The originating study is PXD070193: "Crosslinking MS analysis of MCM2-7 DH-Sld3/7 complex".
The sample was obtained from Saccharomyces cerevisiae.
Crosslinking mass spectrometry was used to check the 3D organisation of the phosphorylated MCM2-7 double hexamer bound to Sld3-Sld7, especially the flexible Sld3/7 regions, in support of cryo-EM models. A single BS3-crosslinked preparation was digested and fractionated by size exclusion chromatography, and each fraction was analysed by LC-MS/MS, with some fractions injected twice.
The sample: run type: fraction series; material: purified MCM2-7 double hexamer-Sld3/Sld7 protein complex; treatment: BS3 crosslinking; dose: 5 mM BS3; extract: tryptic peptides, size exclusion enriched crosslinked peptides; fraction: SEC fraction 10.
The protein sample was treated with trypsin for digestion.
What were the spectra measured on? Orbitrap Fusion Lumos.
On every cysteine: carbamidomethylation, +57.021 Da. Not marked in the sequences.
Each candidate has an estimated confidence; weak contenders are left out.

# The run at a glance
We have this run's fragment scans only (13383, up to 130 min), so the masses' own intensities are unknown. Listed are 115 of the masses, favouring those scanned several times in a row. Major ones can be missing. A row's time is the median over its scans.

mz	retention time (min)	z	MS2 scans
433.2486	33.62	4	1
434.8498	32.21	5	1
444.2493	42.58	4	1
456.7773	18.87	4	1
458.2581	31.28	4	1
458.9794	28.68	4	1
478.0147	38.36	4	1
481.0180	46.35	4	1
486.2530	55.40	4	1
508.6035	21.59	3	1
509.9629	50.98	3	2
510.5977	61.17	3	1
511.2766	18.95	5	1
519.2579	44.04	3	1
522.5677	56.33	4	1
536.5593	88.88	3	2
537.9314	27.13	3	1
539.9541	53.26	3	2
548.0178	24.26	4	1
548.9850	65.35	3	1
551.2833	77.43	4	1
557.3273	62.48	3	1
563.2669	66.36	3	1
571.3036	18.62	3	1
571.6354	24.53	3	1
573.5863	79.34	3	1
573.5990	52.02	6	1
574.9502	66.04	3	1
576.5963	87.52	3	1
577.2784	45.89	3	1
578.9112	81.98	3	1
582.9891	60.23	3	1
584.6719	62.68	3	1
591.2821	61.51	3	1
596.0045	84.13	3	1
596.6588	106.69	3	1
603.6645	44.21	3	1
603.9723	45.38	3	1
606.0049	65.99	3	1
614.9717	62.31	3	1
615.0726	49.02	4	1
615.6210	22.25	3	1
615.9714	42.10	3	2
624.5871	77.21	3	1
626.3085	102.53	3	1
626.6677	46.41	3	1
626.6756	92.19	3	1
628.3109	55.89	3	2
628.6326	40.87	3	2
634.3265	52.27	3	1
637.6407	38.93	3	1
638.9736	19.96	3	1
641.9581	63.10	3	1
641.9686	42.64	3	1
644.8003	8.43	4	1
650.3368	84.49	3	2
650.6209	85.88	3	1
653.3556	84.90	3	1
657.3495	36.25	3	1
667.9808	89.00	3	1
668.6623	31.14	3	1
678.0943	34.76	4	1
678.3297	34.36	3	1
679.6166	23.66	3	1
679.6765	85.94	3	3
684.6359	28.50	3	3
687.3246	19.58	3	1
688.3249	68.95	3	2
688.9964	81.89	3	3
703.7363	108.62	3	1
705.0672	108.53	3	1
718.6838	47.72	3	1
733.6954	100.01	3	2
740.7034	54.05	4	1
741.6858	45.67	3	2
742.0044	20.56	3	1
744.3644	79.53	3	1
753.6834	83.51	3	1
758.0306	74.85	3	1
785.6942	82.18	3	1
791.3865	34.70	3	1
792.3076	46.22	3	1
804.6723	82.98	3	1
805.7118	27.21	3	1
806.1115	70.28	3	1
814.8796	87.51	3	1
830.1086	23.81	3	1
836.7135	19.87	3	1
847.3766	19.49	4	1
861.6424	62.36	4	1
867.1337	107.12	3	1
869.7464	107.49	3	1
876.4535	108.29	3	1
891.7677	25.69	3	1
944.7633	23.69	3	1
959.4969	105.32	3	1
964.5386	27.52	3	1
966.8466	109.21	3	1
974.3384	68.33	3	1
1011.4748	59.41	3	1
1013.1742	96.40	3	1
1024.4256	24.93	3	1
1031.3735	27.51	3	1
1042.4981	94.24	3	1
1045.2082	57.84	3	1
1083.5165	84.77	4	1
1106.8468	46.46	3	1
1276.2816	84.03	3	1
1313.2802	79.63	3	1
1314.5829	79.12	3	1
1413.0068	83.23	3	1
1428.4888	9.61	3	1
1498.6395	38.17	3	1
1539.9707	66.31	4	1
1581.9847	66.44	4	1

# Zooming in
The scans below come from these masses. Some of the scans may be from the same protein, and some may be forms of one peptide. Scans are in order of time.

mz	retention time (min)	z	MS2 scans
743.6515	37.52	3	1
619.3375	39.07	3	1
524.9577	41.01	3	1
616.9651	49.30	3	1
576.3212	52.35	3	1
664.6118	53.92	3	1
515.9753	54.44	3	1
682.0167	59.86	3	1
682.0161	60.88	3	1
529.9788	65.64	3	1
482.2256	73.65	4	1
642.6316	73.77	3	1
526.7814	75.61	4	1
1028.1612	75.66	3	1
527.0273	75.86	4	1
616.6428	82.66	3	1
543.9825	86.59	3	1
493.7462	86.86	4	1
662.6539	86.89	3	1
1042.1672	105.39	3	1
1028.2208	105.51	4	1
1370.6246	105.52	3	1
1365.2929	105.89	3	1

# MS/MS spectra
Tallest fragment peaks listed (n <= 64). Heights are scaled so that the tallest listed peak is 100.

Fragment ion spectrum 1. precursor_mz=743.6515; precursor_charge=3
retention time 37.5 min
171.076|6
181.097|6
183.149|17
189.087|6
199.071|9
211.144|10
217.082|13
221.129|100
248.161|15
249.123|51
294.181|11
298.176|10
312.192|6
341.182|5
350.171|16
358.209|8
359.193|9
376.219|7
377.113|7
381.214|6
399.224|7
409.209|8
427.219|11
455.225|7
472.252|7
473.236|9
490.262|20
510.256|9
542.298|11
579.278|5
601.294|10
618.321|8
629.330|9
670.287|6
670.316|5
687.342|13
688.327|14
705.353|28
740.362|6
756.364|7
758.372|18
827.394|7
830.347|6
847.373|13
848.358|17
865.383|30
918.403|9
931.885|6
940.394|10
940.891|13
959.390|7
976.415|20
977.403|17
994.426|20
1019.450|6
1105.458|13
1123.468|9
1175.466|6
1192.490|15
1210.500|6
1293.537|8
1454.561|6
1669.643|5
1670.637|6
Best hit: TFTPLS(-18.01)ECTSEECSQNQTK
Match probability: 35%
Runners-up: TFTPLSE(-18.01)CTSEECSQNQTK, probability 35%; TFTPLSECT(-18.01)SEECSQNQTK, probability 5%; TFTPLSECTS(-18.01)EECSQNQTK, probability 5%
The peaks do not settle the modification site.
From: DNA replication licensing factor MCM7 (MCM7, P38132)
Peak identities, taking the likeliest candidate:
248.161 → y2
376.219 → y3
490.262 → y4
618.321 → y5
705.353 → y6
865.383 → y7
994.426 → y8
1123.468 → y9
1210.500 → y10
1669.643 → y14
940.394 → y16++
249.123 → b2
350.171 → b3
629.330 → b6
758.372 → b7
918.403 → b8
1019.450 → b9
358.209 → y3-H2O
359.193 → y3-NH3
472.252 → y4-H2O
473.236 → y4-NH3
601.294 → y5-NH3
687.342 → y6-H2O
688.327 → y6-NH3
847.373 → y7-H2O
848.358 → y7-NH3
976.415 → y8-H2O
977.403 → y8-NH3
1105.458 → y9-H2O
1192.490 → y10-H2O
1293.537 → y11-H2O
1454.561 → y12-NH3
931.885 → y16-NH3++
542.298 → b5-H2O
740.362 → b7-H2O
221.129 → a2
171.076 → internal-S(-18.01)E-CO
183.149 → internal-PL-CO
189.087 → internal-TS
199.071 → internal-S(-18.01)E
211.144 → internal-PL
217.082 → internal-SE
294.181 → internal-TPL-H2O
312.192 → internal-TPL
377.113 → internal-ECS
381.214 → internal-TPLS(-18.01)
409.209 → internal-PLS(-18.01)E
670.287 → internal-PLS(-18.01)ECT
940.891 → y16++ isotope
1670.637 → y14 isotope

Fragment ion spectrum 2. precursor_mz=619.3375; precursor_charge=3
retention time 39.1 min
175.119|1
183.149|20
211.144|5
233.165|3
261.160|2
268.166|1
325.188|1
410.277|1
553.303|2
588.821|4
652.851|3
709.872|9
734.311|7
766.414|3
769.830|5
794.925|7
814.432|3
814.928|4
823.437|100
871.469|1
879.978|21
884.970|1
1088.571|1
Best hit: PIGGLNQASGTSLSEIRR
Match probability: 99%
From: Minichromosome maintenance protein 5 (MCM5, P29496)
Peak identities:
175.119 → y1
553.303 → y10++
588.821 → y11++
652.851 → y12++
709.872 → y13++
766.414 → y14++
794.925 → y15++
823.437 → y16++
879.978 → y17++
211.144 → b2
268.166 → b3
325.188 → b4
1088.571 → y10-NH3
814.432 → y16-H2O++
814.928 → y16-NH3++
871.469 → y17-NH3++
183.149 → a2

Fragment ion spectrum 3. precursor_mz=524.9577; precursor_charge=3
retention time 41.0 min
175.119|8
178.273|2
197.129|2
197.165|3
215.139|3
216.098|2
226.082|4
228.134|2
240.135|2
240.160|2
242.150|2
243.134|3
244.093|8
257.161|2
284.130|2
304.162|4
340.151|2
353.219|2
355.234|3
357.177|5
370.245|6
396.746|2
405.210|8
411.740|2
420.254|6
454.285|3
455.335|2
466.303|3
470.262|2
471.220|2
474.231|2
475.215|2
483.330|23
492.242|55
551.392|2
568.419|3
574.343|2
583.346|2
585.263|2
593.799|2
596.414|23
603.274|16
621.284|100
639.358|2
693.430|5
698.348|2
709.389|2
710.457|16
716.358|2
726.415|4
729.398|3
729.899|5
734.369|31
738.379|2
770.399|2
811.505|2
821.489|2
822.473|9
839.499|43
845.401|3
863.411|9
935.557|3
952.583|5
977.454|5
Best hit: KQLLINELESTER
Match probability: 99%
From: Minichromosome maintenance protein 5 (MCM5, P29496)
Peak identities:
175.119 → y1
304.162 → y2
405.210 → y3
492.242 → y4
621.284 → y5
734.369 → y6
863.411 → y7
977.454 → y8
257.161 → b2
370.245 → b3
483.330 → b4
596.414 → b5
710.457 → b6
839.499 → b7
420.254 → b7++
952.583 → b8
474.231 → y4-H2O
475.215 → y4-NH3
603.274 → y5-H2O
716.358 → y6-H2O
845.401 → y7-H2O
593.799 → y10-NH3++
240.135 → b2-NH3
353.219 → b3-NH3
466.303 → b4-NH3
693.430 → b6-NH3
821.489 → b7-H2O
822.473 → b7-NH3
411.740 → b7-NH3++
935.557 → b8-NH3
455.335 → a4
568.419 → a5
811.505 → a7
215.139 → internal-EL-CO
216.098 → internal-NE-CO
226.082 → internal-NE-H2O
228.134 → internal-IN
242.150 → internal-QL
243.134 → internal-EL
244.093 → internal-NE
355.234 → internal-QLL
357.177 → internal-INE
470.262 → internal-LINE

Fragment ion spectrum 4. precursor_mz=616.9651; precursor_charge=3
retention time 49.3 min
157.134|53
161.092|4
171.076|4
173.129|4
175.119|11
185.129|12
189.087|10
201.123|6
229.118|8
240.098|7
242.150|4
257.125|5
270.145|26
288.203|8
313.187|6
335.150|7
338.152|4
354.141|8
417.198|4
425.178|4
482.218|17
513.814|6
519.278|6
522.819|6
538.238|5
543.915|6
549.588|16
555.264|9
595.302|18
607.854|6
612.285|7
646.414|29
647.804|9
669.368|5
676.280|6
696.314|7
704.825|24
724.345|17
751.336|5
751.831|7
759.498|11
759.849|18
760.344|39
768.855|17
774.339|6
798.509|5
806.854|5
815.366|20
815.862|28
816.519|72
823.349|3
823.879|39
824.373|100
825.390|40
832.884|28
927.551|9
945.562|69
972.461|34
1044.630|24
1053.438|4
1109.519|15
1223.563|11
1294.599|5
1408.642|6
Best hit: AIQQNANHFTELFCR
Match probability: 99%
From: DNA replication licensing factor MCM7 (MCM7, P38132)
Peak identities:
175.119 → y1
335.150 → y2
482.218 → y3
595.302 → y4
724.345 → y5
825.390 → y6
972.461 → y7
1109.519 → y8
555.264 → y8++
1223.563 → y9
612.285 → y9++
1294.599 → y10
647.804 → y10++
1408.642 → y11
704.825 → y11++
768.855 → y12++
832.884 → y13++
185.129 → b2
313.187 → b3
696.314 → y11-NH3++
759.849 → y12-H2O++
760.344 → y12-NH3++
823.879 → y13-H2O++
824.373 → y13-NH3++
157.134 → a2
242.150 → internal-IQ
257.125 → internal-QQ

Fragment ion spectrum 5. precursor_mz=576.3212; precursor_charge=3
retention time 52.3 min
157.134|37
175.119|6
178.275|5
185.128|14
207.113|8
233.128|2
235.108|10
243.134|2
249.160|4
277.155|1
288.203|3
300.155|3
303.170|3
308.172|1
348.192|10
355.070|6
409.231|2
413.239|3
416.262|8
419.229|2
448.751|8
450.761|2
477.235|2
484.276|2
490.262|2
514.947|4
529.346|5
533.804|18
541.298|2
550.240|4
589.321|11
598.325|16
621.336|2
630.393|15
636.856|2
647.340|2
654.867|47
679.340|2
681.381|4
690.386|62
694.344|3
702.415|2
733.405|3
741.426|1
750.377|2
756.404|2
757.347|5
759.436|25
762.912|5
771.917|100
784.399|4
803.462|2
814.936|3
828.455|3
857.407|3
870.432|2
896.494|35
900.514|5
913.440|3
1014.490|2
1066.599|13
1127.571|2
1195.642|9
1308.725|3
Best hit: ALYALEK(+42.01)HETIQLR
Match probability: 90%
From: Minichromosome maintenance protein 5 (MCM5, P29496)
Peak identities:
175.119 → y1
288.203 → y2
416.262 → y3
529.346 → y4
630.393 → y5
759.436 → y6
896.494 → y7
448.751 → y7++
1066.599 → y8
533.804 → y8++
1195.642 → y9
598.325 → y9++
1308.725 → y10
654.867 → y10++
690.386 → y11++
771.917 → y12++
514.947 → y12+++
828.455 → y13++
185.128 → b2
348.192 → b3
419.229 → b4
741.426 → y6-H2O
589.321 → y9-H2O++
681.381 → y11-H2O++
762.912 → y12-H2O++
647.340 → b11-H2O++
157.134 → a2
207.113 → internal-YA-CO
235.108 → internal-YA
243.134 → internal-LE
249.160 → internal-LY-CO
277.155 → internal-LY
300.155 → internal-EK(+42.01)
308.172 → internal-K(+42.01)H
413.239 → internal-LEK(+42.01)
477.235 → internal-YALE
484.276 → internal-ALEK(+42.01)

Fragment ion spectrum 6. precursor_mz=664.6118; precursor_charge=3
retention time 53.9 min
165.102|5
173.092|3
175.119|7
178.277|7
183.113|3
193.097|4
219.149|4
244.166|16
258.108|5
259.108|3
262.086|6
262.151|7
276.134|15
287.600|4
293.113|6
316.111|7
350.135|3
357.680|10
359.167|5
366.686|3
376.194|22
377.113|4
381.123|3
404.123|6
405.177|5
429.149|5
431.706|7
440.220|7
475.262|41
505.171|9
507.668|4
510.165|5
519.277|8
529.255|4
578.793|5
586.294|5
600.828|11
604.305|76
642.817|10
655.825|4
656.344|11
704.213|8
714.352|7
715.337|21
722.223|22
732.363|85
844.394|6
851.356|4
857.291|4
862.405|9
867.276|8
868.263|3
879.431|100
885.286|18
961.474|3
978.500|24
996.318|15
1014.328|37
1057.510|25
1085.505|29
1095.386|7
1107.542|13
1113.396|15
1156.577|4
Best hit: TCDQCGYEVFQEVNSR
Match probability: 99%
From: DNA replication licensing factor MCM7 (MCM7, P38132)
Peak identities:
175.119 → y1
262.151 → y2
376.194 → y3
475.262 → y4
604.305 → y5
732.363 → y6
366.686 → y6++
879.431 → y7
440.220 → y7++
978.500 → y8
1107.542 → y9
262.086 → b2
377.113 → b3
505.171 → b4
722.223 → b6
885.286 → b7
1014.328 → b8
1113.396 → b9
359.167 → y3-NH3
586.294 → y5-H2O
714.352 → y6-H2O
715.337 → y6-NH3
357.680 → y6-H2O++
862.405 → y7-NH3
431.706 → y7-NH3++
961.474 → y8-NH3
704.213 → b6-H2O
867.276 → b7-H2O
868.263 → b7-NH3
996.318 → b8-H2O
1095.386 → b9-H2O
857.291 → a7
258.108 → internal-QE
276.134 → internal-FQ
293.113 → internal-YE
350.135 → internal-GYE
381.123 → internal-CGY
404.123 → internal-CDQ
405.177 → internal-FQE
510.165 → internal-CGYE

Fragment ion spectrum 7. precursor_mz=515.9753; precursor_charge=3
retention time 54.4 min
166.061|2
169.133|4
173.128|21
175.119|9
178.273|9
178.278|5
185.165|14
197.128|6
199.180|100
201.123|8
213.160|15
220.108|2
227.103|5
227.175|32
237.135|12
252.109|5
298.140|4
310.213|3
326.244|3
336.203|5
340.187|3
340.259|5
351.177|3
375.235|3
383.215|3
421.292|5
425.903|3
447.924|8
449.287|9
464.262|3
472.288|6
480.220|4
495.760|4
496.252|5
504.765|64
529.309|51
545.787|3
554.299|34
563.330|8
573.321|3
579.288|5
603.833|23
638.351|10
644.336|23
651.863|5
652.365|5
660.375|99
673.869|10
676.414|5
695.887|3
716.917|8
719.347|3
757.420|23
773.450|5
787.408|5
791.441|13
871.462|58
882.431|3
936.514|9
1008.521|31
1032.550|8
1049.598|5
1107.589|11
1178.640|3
Best hit: LILVVHNLDGPSIR
Match probability: 99%
From: Origin recognition complex subunit 2 (ORC2, P32833)
Peak identities:
175.119 → y1
375.235 → y3
472.288 → y4
529.309 → y5
644.336 → y6
757.420 → y7
871.462 → y8
1008.521 → y9
504.765 → y9++
1107.589 → y10
554.299 → y10++
603.833 → y11++
660.375 → y12++
716.917 → y13++
227.175 → b2
340.259 → b3
495.760 → y9-H2O++
496.252 → y9-NH3++
545.787 → y10-NH3++
651.863 → y12-NH3++
199.180 → a2
173.128 → internal-SI-CO
185.165 → internal-LV-CO
201.123 → internal-SI
213.160 → internal-LV
237.135 → internal-VH
252.109 → internal-HN
326.244 → internal-ILV
336.203 → internal-VVH
351.177 → internal-VHN
449.287 → internal-LVVH
464.262 → internal-VHNL
480.220 → internal-HNLD
652.365 → y12-NH3++ isotope

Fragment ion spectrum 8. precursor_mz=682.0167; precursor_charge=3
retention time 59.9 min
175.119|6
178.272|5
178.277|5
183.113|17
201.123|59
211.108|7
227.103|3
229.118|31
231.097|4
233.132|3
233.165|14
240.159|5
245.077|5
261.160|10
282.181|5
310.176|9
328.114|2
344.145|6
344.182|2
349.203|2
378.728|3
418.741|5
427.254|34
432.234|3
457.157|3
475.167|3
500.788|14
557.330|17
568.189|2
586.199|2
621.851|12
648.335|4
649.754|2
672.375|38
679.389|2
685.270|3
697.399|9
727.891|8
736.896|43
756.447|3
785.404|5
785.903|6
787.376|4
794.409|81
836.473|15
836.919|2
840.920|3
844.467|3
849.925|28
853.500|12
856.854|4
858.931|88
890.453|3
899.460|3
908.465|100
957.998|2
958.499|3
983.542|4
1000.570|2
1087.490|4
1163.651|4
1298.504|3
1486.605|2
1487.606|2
Best hit: EVVEDETELFPPNLTRR
Match probability: 99%
From: DNA replication licensing factor MCM7 (MCM7, P38132)
Peak identities:
175.119 → y1
756.447 → y6
378.728 → y6++
853.500 → y7
427.254 → y7++
1000.570 → y8
500.788 → y8++
557.330 → y9++
621.851 → y10++
672.375 → y11++
736.896 → y12++
794.409 → y13++
858.931 → y14++
908.465 → y15++
957.998 → y16++
229.118 → b2
836.473 → y7-NH3
418.741 → y7-NH3++
983.542 → y8-NH3
727.891 → y12-H2O++
785.404 → y13-H2O++
785.903 → y13-NH3++
849.925 → y14-H2O++
899.460 → y15-H2O++
211.108 → b2-H2O
310.176 → b3-H2O
201.123 → a2
231.097 → internal-ET
233.165 → internal-LF-CO
245.077 → internal-ED
261.160 → internal-LF
344.145 → internal-VED
344.182 → internal-TEL
475.167 → internal-EDET
679.389 → internal-PPNLTR
958.499 → y16++ isotope

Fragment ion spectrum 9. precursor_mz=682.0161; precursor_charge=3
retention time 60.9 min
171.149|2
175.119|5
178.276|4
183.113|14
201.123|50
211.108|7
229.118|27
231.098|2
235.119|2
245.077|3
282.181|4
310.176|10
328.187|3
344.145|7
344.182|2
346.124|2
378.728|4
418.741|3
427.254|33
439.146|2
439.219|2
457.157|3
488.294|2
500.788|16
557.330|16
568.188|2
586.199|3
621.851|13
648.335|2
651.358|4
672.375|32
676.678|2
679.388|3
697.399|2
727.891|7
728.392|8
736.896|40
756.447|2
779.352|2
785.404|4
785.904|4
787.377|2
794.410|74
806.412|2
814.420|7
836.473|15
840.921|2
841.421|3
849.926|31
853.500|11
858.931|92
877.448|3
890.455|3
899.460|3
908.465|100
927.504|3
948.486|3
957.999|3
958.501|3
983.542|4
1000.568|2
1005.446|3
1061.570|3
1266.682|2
The same precursor as scan 8. The peaks in common include that scan's y9++, y10++, y11++, y12++, y13++, y14++, y15++ and y16++.
Best hit: EVVEDETELFPPNLTRR
Match probability: 99%
From: DNA replication licensing factor MCM7 (MCM7, P38132)
Peak identities:
175.119 → y1
756.447 → y6
378.728 → y6++
853.500 → y7
427.254 → y7++
1000.568 → y8
500.788 → y8++
557.330 → y9++
621.851 → y10++
672.375 → y11++
736.896 → y12++
794.410 → y13++
858.931 → y14++
908.465 → y15++
957.999 → y16++
229.118 → b2
328.187 → b3
836.473 → y7-NH3
418.741 → y7-NH3++
983.542 → y8-NH3
727.891 → y12-H2O++
785.404 → y13-H2O++
785.904 → y13-NH3++
849.926 → y14-H2O++
899.460 → y15-H2O++
211.108 → b2-H2O
310.176 → b3-H2O
439.219 → b4-H2O
201.123 → a2
231.098 → internal-ET
245.077 → internal-ED
344.145 → internal-VED
344.182 → internal-TEL
346.124 → internal-DET
679.388 → internal-PPNLTR
728.392 → y12-H2O++ isotope
958.501 → y16++ isotope

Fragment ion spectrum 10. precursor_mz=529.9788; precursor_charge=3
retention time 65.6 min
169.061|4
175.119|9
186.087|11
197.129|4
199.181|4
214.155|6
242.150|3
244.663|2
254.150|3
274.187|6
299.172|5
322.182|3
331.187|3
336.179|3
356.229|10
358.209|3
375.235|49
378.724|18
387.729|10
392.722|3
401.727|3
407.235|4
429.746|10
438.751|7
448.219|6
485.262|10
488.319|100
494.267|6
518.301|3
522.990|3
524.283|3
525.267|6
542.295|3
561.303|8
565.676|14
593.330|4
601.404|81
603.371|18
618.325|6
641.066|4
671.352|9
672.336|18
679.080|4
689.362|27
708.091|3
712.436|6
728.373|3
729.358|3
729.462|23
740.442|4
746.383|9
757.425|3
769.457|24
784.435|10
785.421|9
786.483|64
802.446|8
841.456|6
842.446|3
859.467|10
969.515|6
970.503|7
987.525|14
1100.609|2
Best hit: QIKGDFLGQLITVR
Match probability: 99%
From: DNA replication licensing factor MCM7 (MCM7, P38132)
Peak identities:
175.119 → y1
274.187 → y2
375.235 → y3
488.319 → y4
244.663 → y4++
601.404 → y5
729.462 → y6
786.483 → y7
242.150 → b2
542.295 → b5
689.362 → b6
802.446 → b7
401.727 → b7++
859.467 → b8
987.525 → b9
494.267 → b9++
1100.609 → b10
358.209 → y3-NH3
712.436 → y6-NH3
356.229 → y6-H2O++
769.457 → y7-NH3
524.283 → b5-H2O
525.267 → b5-NH3
671.352 → b6-H2O
672.336 → b6-NH3
336.179 → b6-H2O++
784.435 → b7-H2O
785.421 → b7-NH3
392.722 → b7-H2O++
841.456 → b8-H2O
842.446 → b8-NH3
969.515 → b9-H2O
970.503 → b9-NH3
485.262 → b9-H2O++
214.155 → a2
186.087 → internal-GQ
299.172 → internal-LGQ
448.219 → internal-KGDF

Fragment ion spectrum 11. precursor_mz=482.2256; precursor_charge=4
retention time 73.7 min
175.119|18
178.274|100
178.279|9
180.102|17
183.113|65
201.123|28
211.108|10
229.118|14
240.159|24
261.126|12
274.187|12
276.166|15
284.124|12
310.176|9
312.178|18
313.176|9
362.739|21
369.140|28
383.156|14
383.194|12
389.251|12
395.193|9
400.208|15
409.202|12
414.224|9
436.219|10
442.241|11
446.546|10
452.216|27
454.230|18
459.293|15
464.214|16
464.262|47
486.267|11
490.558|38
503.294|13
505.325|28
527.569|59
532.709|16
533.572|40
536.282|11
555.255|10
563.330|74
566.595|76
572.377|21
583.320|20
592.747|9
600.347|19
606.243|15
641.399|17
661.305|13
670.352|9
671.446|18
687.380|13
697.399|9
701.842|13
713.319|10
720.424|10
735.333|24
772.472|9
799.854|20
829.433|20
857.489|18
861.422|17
Relative to scan 9, the neutral mass is about 118.15 Da lighter. Shared peaks include scan 9's b2 and y1. Moved by the same mass, divided by the ion's charge: scan 9's y13++ to 735.333 (y12++ here), y14++ to 799.854 (y13++ here).
Best hit: EVVEDETELFPPNLTR plus a calcium ion in place of two protons (+37.947 Da), site not determined
Match probability: 90%
From: DNA replication licensing factor MCM7 (MCM7, P38132)
Peak identities:
175.119 → y1
276.166 → y2
389.251 → y3
503.294 → y4
600.347 → y5
697.399 → y6
735.333 → y12++
799.854 → y13++
229.118 → b2
486.267 → y4-NH3
583.320 → y5-NH3
414.224 → y7-NH3++
211.108 → b2-H2O
310.176 → b3-H2O
201.123 → a2

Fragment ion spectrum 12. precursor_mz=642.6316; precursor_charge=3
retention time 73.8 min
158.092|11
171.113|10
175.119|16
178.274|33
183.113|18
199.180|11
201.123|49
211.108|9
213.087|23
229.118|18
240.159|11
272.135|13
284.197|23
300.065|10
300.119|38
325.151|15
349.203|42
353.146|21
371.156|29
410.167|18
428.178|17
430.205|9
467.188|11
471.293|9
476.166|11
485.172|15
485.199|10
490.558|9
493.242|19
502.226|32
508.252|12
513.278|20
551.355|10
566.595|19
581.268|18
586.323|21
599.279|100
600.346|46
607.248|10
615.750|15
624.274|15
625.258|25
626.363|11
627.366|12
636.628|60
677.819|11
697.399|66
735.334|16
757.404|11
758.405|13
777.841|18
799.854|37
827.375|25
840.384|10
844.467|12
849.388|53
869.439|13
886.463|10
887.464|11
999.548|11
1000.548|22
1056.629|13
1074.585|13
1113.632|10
Same neutral mass as scan 11, at another charge and at about the same time. The peaks in common include scan 11's b2, y1, y5, y6, y12++ and y13++.
Best hit: EVVEDETELFPPNLTR, carrying a calcium ion in place of two protons (+37.947 Da) at an undetermined site
Match probability: 90%
From: DNA replication licensing factor MCM7 (MCM7, P38132)
Peak identities:
175.119 → y1
600.346 → y5
697.399 → y6
349.203 → y6++
844.467 → y7
677.819 → y11++
735.334 → y12++
799.854 → y13++
849.388 → y14++
566.595 → y14+++
229.118 → b2
158.092 → y1-NH3
840.384 → y14-H2O++
211.108 → b2-H2O
201.123 → a2
636.628 → precursor-H2O+++

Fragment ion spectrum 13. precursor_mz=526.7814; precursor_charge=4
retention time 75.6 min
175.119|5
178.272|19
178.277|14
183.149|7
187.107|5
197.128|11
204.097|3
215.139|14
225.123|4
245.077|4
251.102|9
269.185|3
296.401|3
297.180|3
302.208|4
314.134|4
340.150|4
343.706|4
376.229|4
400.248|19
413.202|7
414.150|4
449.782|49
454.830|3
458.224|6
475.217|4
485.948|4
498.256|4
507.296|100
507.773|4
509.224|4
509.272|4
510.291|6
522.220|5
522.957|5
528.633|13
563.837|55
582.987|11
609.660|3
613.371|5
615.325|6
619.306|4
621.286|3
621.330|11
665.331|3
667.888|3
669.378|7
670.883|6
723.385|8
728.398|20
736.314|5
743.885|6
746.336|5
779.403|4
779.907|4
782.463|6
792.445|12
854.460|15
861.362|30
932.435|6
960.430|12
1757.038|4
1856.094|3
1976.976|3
Best hit: EIDYKDDVLDVILNQRR
Match probability: 99%
From: DNA replication licensing factor MCM7 (MCM7, P38132)
Peak identities:
175.119 → y1
343.706 → y5++
400.248 → y6++
449.782 → y7++
507.296 → y8++
563.837 → y9++
376.229 → y9+++
613.371 → y10++
670.883 → y11++
728.398 → y12++
792.445 → y13++
528.633 → y13+++
582.987 → y14+++
621.330 → y15+++
669.378 → y5-NH3
782.463 → y6-NH3
225.123 → b2-H2O
340.150 → b3-H2O
746.336 → b6-H2O
861.362 → b7-H2O
960.430 → b8-H2O
215.139 → a2
458.224 → internal-KDDV
522.220 → internal-DYKD

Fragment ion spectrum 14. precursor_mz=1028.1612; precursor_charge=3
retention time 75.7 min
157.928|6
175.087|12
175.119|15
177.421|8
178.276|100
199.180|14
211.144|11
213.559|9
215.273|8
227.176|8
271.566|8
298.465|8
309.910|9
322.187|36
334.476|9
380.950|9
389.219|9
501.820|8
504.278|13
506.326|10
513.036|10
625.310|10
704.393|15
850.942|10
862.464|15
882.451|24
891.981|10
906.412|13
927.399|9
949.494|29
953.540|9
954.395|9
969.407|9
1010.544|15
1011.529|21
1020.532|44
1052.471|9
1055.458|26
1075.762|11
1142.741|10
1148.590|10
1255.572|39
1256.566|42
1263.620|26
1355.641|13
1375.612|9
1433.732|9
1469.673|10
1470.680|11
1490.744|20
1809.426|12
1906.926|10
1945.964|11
Best hit: LFQASTM(+15.99)DAASQDPIGGLN(+0.98)QASGTSLSEIR
Match probability: 85%
From: Minichromosome maintenance protein 5 (MCM5, P29496)
Peak identities:
175.119 → y1
504.278 → y4
704.393 → y6
862.464 → y8
949.494 → y9
1020.532 → y10
1148.590 → y11
1263.620 → y12
1433.732 → y14
1490.744 → y15
850.942 → y17++
389.219 → b3
1052.471 → b10

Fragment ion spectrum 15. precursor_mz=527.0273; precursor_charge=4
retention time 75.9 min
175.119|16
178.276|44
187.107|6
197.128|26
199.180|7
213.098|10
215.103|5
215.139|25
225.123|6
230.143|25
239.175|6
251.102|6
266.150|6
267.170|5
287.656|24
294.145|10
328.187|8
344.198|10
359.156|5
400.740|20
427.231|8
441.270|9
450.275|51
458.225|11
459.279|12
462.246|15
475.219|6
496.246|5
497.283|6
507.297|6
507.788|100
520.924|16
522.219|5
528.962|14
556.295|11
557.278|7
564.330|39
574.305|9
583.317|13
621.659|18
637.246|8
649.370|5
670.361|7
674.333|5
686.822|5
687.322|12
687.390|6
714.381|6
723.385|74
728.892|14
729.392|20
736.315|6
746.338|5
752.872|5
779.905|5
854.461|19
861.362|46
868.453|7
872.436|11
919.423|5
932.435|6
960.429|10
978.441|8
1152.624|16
Against scan 13, the neutral mass is about 0.98 Da heavier. Recurring here: scan 13's y1. Moved by the same mass, divided by the ion's charge: that scan's y5++ to 344.198, y6++ to 400.740, y7++ to 450.275, y8++ to 507.788, y9++ to 564.330.
Best hit: EIDYKDDVLDVILN(+0.98)QRR
Match probability: 98%
From: DNA replication licensing factor MCM7 (MCM7, P38132)
Peak identities:
175.119 → y1
459.279 → y3
230.143 → y3++
574.305 → y4
287.656 → y4++
687.390 → y5
344.198 → y5++
400.740 → y6++
450.275 → y7++
507.788 → y8++
564.330 → y9++
728.892 → y12++
528.962 → y13+++
583.317 → y14+++
621.659 → y15+++
978.441 → b8
441.270 → y3-H2O
556.295 → y4-H2O
557.278 → y4-NH3
670.361 → y5-NH3
225.123 → b2-H2O
746.338 → b6-H2O
861.362 → b7-H2O
960.429 → b8-H2O
215.139 → a2
187.107 → internal-DV-CO
215.103 → internal-DV
328.187 → internal-DVL
359.156 → internal-KDD
458.225 → internal-KDDV
522.219 → internal-DYKD
729.392 → y12++ isotope

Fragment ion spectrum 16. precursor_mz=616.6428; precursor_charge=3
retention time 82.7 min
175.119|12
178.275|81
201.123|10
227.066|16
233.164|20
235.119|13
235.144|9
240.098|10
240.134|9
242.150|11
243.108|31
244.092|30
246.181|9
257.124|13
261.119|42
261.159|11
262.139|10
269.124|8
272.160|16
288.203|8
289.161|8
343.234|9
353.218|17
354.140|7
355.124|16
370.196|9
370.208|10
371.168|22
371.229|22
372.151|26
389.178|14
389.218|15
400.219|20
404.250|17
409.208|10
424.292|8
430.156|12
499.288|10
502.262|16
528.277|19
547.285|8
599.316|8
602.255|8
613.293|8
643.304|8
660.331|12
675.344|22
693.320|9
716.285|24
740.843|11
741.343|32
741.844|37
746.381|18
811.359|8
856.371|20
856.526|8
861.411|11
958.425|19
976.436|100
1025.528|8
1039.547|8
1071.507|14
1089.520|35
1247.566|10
Best hit: FLQGTQADDLVSAIQQN
Match probability: 99%
From: DNA replication licensing factor MCM7 (MCM7, P38132)
Peak identities:
261.119 → y2
389.178 → y3
502.262 → y4
660.331 → y6
261.159 → b2
389.218 → b3
547.285 → b5
675.344 → b6
746.381 → b7
861.411 → b8
976.436 → b9
1089.520 → b10
243.108 → y2-H2O
244.092 → y2-NH3
371.168 → y3-H2O
372.151 → y3-NH3
643.304 → y6-NH3
958.425 → b9-H2O
1071.507 → b10-H2O
233.164 → a2
272.160 → internal-SAI
370.208 → internal-IQQ
371.229 → internal-LVSA
400.219 → internal-LQGT
430.156 → internal-QADD

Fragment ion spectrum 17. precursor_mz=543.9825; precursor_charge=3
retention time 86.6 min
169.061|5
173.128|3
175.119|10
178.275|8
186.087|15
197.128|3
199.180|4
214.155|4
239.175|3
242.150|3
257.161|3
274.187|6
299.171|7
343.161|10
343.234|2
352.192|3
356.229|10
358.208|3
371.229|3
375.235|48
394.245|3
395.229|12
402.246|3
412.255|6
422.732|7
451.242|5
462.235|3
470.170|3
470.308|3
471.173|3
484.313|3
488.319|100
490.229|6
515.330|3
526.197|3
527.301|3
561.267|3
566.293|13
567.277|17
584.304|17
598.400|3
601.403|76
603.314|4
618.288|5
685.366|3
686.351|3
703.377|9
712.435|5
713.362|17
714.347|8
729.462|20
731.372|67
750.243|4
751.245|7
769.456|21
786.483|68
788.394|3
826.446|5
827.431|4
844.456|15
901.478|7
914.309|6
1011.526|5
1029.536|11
Compared with scan 10, this peptide measures about 42.01 Da heavier. Recurring here: scan 10's b2, y1, y2, y3, y4, y5, y6 and y7. Shifted by that mass, divided by the ion's charge: that scan's b5 to 584.304, b6 to 731.372, b7 to 844.456, b7++ to 422.732, b8 to 901.478.
Best hit: QIK(+42.01)GDFLGQLITVR
Match probability: 85%
Runners-up: (+42.01)-QIKGDFLGQLITVR, probability 5%
The peaks do not settle the modification site.
From: DNA replication licensing factor MCM7 (MCM7, P38132)
Peak identities, taking the likeliest candidate:
175.119 → y1
274.187 → y2
375.235 → y3
488.319 → y4
601.403 → y5
729.462 → y6
786.483 → y7
242.150 → b2
412.255 → b3
584.304 → b5
731.372 → b6
844.456 → b7
422.732 → b7++
901.478 → b8
451.242 → b8++
1029.536 → b9
257.161 → y2-NH3
358.208 → y3-NH3
470.308 → y4-H2O
712.435 → y6-NH3
356.229 → y6-H2O++
769.456 → y7-NH3
394.245 → b3-H2O
395.229 → b3-NH3
566.293 → b5-H2O
567.277 → b5-NH3
713.362 → b6-H2O
714.347 → b6-NH3
826.446 → b7-H2O
827.431 → b7-NH3
1011.526 → b9-H2O
214.155 → a2
703.377 → a6
186.087 → internal-GQ
299.171 → internal-LGQ
343.161 → internal-K(+42.01)GD
490.229 → internal-K(+42.01)GDF

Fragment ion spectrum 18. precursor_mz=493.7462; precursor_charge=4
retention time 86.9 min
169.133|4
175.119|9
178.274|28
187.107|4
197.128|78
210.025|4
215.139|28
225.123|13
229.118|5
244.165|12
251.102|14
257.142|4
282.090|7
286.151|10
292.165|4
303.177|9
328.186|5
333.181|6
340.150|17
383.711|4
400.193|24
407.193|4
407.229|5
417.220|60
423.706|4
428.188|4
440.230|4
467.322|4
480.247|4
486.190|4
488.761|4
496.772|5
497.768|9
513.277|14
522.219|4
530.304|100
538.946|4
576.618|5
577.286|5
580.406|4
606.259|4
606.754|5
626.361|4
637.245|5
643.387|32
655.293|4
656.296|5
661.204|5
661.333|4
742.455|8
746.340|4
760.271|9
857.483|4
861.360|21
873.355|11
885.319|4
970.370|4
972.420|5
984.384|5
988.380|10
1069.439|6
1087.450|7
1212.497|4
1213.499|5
Against scan 13, the neutral mass is about 132.14 Da lighter. Shared peaks include that scan's y1. Moved by the same mass, divided by the ion's charge: scan 13's y9++ to 497.768 (y8++ here), y15+++ to 577.286 (y14+++ here).
Best hit: EIDYKDDVLDVILNQR with an aluminium ion in place of three protons (+23.958 Da); the site is not settled
Match probability: 90%
From: DNA replication licensing factor MCM7 (MCM7, P38132)
Peak identities:
175.119 → y1
303.177 → y2
417.220 → y3
530.304 → y4
643.387 → y5
742.455 → y6
497.768 → y8++
577.286 → y14+++
286.151 → y2-NH3
400.193 → y3-NH3
513.277 → y4-NH3
257.142 → y4-NH3++
626.361 → y5-NH3
488.761 → y8-H2O++
225.123 → b2-H2O
340.150 → b3-H2O
746.340 → b6-H2O
861.360 → b7-H2O
1212.497 → b10-H2O
606.754 → b10-H2O++
215.139 → a2
229.118 → internal-ID
292.165 → internal-YK
328.186 → internal-DVL
407.193 → internal-DYK
522.219 → internal-DYKD
1213.499 → b10-H2O isotope

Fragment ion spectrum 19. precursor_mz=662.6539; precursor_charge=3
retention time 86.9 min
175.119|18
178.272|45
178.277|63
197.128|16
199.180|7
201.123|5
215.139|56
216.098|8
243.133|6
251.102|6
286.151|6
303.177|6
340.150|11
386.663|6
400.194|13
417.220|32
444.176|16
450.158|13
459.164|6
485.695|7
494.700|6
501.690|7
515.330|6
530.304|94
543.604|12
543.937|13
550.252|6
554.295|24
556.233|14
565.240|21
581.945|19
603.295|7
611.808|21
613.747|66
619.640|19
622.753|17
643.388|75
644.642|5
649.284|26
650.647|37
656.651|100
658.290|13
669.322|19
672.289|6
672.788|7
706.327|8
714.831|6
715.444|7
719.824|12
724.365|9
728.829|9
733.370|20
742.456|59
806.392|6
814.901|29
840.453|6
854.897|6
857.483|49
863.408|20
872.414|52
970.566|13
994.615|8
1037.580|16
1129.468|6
Against scan 18, this peptide measures about 13.98 Da heavier. Shared peaks include that scan's y1, y2, y3, y4, y5 and y6. Shifted by that mass, divided by the ion's charge: scan 18's y14+++ to 581.945.
Best hit: EIDYKDDVLDVILNQR plus a calcium ion in place of two protons (+37.947 Da), site not determined
Match probability: 90%
From: DNA replication licensing factor MCM7 (MCM7, P38132)
Peak identities:
175.119 → y1
303.177 → y2
417.220 → y3
530.304 → y4
643.388 → y5
742.456 → y6
857.483 → y7
970.566 → y8
611.808 → y10++
669.322 → y11++
733.370 → y12++
814.901 → y13++
543.604 → y13+++
872.414 → y14++
581.945 → y14+++
619.640 → y15+++
243.133 → b2
459.164 → b7++
1129.468 → b9
565.240 → b9++
622.753 → b10++
672.289 → b11++
728.829 → b12++
286.151 → y2-NH3
400.194 → y3-NH3
840.453 → y7-NH3
603.295 → y10-NH3++
724.365 → y12-H2O++
806.392 → y13-NH3++
863.408 → y14-H2O++
340.150 → b3-H2O
450.158 → b7-H2O++
556.233 → b9-H2O++
613.747 → b10-H2O++
719.824 → b12-H2O++
215.139 → a2
656.651 → precursor-H2O+++
543.937 → y13+++ isotope
672.788 → b11++ isotope

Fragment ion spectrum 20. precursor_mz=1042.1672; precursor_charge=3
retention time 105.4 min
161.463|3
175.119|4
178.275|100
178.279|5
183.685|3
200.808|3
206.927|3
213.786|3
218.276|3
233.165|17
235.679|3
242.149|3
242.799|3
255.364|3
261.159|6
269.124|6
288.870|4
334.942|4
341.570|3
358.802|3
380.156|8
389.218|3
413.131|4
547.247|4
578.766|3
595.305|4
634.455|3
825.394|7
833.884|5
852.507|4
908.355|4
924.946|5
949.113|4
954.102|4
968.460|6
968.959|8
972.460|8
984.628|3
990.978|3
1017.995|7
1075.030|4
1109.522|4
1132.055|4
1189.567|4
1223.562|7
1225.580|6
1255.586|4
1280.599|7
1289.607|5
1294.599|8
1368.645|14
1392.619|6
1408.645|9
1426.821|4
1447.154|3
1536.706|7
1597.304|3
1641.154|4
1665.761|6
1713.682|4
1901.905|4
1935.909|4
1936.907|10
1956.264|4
Compared with scan 4, this peptide measures about 1275.61 Da heavier. Recurring here: scan 4's y1, y4, y6, y7, y8, y9, y10 and y11.
Best hit: FLQGTQ(+0.98)ADDLVSAIQQNANHFTELFCR
Match probability: 55%
From: DNA replication licensing factor MCM7 (MCM7, P38132), if the peptide is right
Peak identities:
175.119 → y1
595.305 → y4
825.394 → y6
972.460 → y7
1109.522 → y8
1223.562 → y9
1294.599 → y10
1408.645 → y11
1536.706 → y12
924.946 → y15++
1935.909 → y16
968.460 → y16++
1017.995 → y17++
1132.055 → y19++
1289.607 → y22++
1368.645 → y24++
261.159 → b2
389.218 → b3
1189.567 → b11
1901.905 → b18
1280.599 → y22-H2O++
233.165 → a2
968.959 → y16++ isotope

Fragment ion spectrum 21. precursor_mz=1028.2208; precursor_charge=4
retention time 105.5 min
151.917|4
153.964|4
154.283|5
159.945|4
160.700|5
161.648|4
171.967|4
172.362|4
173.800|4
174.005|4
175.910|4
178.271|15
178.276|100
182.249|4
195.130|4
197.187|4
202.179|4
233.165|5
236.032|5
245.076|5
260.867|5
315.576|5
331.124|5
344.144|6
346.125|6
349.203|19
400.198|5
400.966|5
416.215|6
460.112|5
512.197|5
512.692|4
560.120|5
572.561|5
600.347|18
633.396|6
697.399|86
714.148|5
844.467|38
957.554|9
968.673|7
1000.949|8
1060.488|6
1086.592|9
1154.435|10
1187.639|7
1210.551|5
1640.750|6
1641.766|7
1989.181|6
Relative to scan 12, this peptide measures about 2183.98 Da heavier. Recurring here: scan 12's y5, y6, y6++ and y7.
Best hit: SENLM(+15.99)DTTMDPPSSMNDALREVVEDETELFPPNLTR
Match probability: 50%
Runners-up: SENLMDTTM(+15.99)DPPSSMNDALREVVEDETELFPPNLTR, probability 35%
The peaks do not settle the modification site.
From: DNA replication licensing factor MCM7 (MCM7, P38132)
Peak identities, taking the likeliest candidate:
195.130 → y3++
600.347 → y5
697.399 → y6
349.203 → y6++
844.467 → y7
957.554 → y8
1086.592 → y9
1187.639 → y10
331.124 → b3
1154.435 → b10
245.076 → internal-ED
344.144 → internal-VED
346.125 → internal-DET

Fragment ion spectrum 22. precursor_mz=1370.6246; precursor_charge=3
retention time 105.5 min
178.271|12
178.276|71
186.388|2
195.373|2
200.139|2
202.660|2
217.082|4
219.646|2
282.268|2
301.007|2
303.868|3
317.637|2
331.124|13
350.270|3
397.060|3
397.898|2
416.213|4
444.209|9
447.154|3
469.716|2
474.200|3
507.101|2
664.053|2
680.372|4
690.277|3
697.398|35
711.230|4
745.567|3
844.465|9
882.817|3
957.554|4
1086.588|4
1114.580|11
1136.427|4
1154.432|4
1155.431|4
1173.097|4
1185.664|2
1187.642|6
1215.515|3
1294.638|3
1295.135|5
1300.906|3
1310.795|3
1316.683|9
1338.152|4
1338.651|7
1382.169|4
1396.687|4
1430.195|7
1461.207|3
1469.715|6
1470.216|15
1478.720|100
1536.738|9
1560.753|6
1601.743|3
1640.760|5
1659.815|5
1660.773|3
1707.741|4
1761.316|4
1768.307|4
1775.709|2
Best hit: SENLMDTTM(+15.99)DPPSSMNDALREVVEDETELFPPNLTR
Match probability: 95%
From: DNA replication licensing factor MCM7 (MCM7, P38132)
Peak identities:
697.398 → y6
844.465 → y7
957.554 → y8
1086.588 → y9
1187.642 → y10
1316.683 → y11
1560.753 → y13
1659.815 → y14
1114.580 → y19++
1294.638 → y22++
1338.152 → y23++
1430.195 → y25++
1478.720 → y26++
1768.307 → y31++
217.082 → b2
331.124 → b3
444.209 → b4
690.277 → b6
1154.432 → b10
680.372 → y6-NH3
1469.715 → y26-H2O++
1470.216 → y26-NH3++
1136.427 → b10-H2O
416.213 → a4
474.200 → internal-NLMD
1155.431 → b10 isotope
1295.135 → y22++ isotope
1338.651 → y23++ isotope

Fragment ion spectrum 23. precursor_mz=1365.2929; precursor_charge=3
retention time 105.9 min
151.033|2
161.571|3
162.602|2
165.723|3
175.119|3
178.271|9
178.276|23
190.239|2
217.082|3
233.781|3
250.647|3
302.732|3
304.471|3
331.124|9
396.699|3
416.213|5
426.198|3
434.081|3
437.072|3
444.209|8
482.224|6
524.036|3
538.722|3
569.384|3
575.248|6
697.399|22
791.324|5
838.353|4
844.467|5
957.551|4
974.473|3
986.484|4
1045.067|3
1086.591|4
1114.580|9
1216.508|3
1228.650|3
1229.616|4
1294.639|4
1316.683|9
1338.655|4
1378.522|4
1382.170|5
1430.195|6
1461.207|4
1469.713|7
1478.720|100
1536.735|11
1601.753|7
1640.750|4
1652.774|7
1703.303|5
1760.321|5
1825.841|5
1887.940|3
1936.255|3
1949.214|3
Compared with scan 22, the neutral mass is about 16.00 Da lighter. The peaks in common include that scan's y7, y8, y9, y11, y19++, y22++, y25++ and y26++. Shifted by that mass, divided by the ion's charge: scan 22's y31++ to 1760.321.
Best hit: SENLMDTTMDPPSSMNDALREVVEDETELFPPNLTR
Match probability: 90%
From: DNA replication licensing factor MCM7 (MCM7, P38132)
Peak identities:
175.119 → y1
697.399 → y6
844.467 → y7
957.551 → y8
1086.591 → y9
1316.683 → y11
1887.940 → y16
1114.580 → y19++
1294.639 → y22++
1430.195 → y25++
1478.720 → y26++
1601.753 → y28++
1760.321 → y31++
1825.841 → y32++
217.082 → b2
331.124 → b3
444.209 → b4
575.248 → b5
791.324 → b7
1469.713 → y26-H2O++
426.198 → b4-H2O
416.213 → a4

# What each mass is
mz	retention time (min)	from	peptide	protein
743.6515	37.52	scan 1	TFTPLS(-18.01)ECTSEECSQNQTK (site uncertain)	MCM7
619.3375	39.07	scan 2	PIGGLNQASGTSLSEIRR	MCM5
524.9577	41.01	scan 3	KQLLINELESTER	MCM5
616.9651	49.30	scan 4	AIQQNANHFTELFCR	MCM7
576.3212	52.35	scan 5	ALYALEK(+42.01)HETIQLR	MCM5
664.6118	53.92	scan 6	TCDQCGYEVFQEVNSR	MCM7
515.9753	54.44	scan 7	LILVVHNLDGPSIR	ORC2
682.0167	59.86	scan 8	EVVEDETELFPPNLTRR	MCM7
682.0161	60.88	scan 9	EVVEDETELFPPNLTRR	MCM7
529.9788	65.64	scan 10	QIKGDFLGQLITVR	MCM7
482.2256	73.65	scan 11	EVVEDETELFPPNLTR plus a calcium ion in place of two protons (+37.947 Da), site not determined	MCM7
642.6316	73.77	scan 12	EVVEDETELFPPNLTR and a calcium ion in place of two protons (+37.947 Da), position not fixed by the fragments	MCM7
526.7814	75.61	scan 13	EIDYKDDVLDVILNQRR	MCM7
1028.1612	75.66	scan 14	LFQASTM(+15.99)DAASQDPIGGLN(+0.98)QASGTSLSEIR	MCM5
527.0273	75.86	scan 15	EIDYKDDVLDVILN(+0.98)QRR	MCM7
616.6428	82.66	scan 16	FLQGTQADDLVSAIQQN	MCM7
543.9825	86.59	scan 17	QIK(+42.01)GDFLGQLITVR (site uncertain)	MCM7
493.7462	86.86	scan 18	EIDYKDDVLDVILNQR and an aluminium ion in place of three protons (+23.958 Da), position not fixed by the fragments	MCM7
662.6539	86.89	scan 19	EIDYKDDVLDVILNQR + a calcium ion in place of two protons (+37.947 Da) (site open)	MCM7
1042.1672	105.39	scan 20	FLQGTQ(+0.98)ADDLVSAIQQNANHFTELFCR (uncertain)	MCM7, if the peptide is right
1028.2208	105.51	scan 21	SENLM(+15.99)DTTMDPPSSMNDALREVVEDETELFPPNLTR (site uncertain)	MCM7
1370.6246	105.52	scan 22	SENLMDTTM(+15.99)DPPSSMNDALREVVEDETELFPPNLTR	MCM7
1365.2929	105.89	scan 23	SENLMDTTMDPPSSMNDALREVVEDETELFPPNLTR	MCM7

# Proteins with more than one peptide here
- Scans 1, 4, 6, 8, 9, 10, 11, 12, 13, 15, 16, 17, 18, 19, 21, 22 and 23: 10 peptides of DNA replication licensing factor MCM7 (MCM7, P38132). These scans cover residues 93-119, 131-147, 163-199, 229-242 and 261-295 of its 845 residues. Scan 20 may belong here too.
- Scans 2, 3, 5 and 14: 4 peptides of Minichromosome maintenance protein 5 (MCM5, P29496). These scans cover residues 631-643, 683-713 and 751-764 of its 775 residues.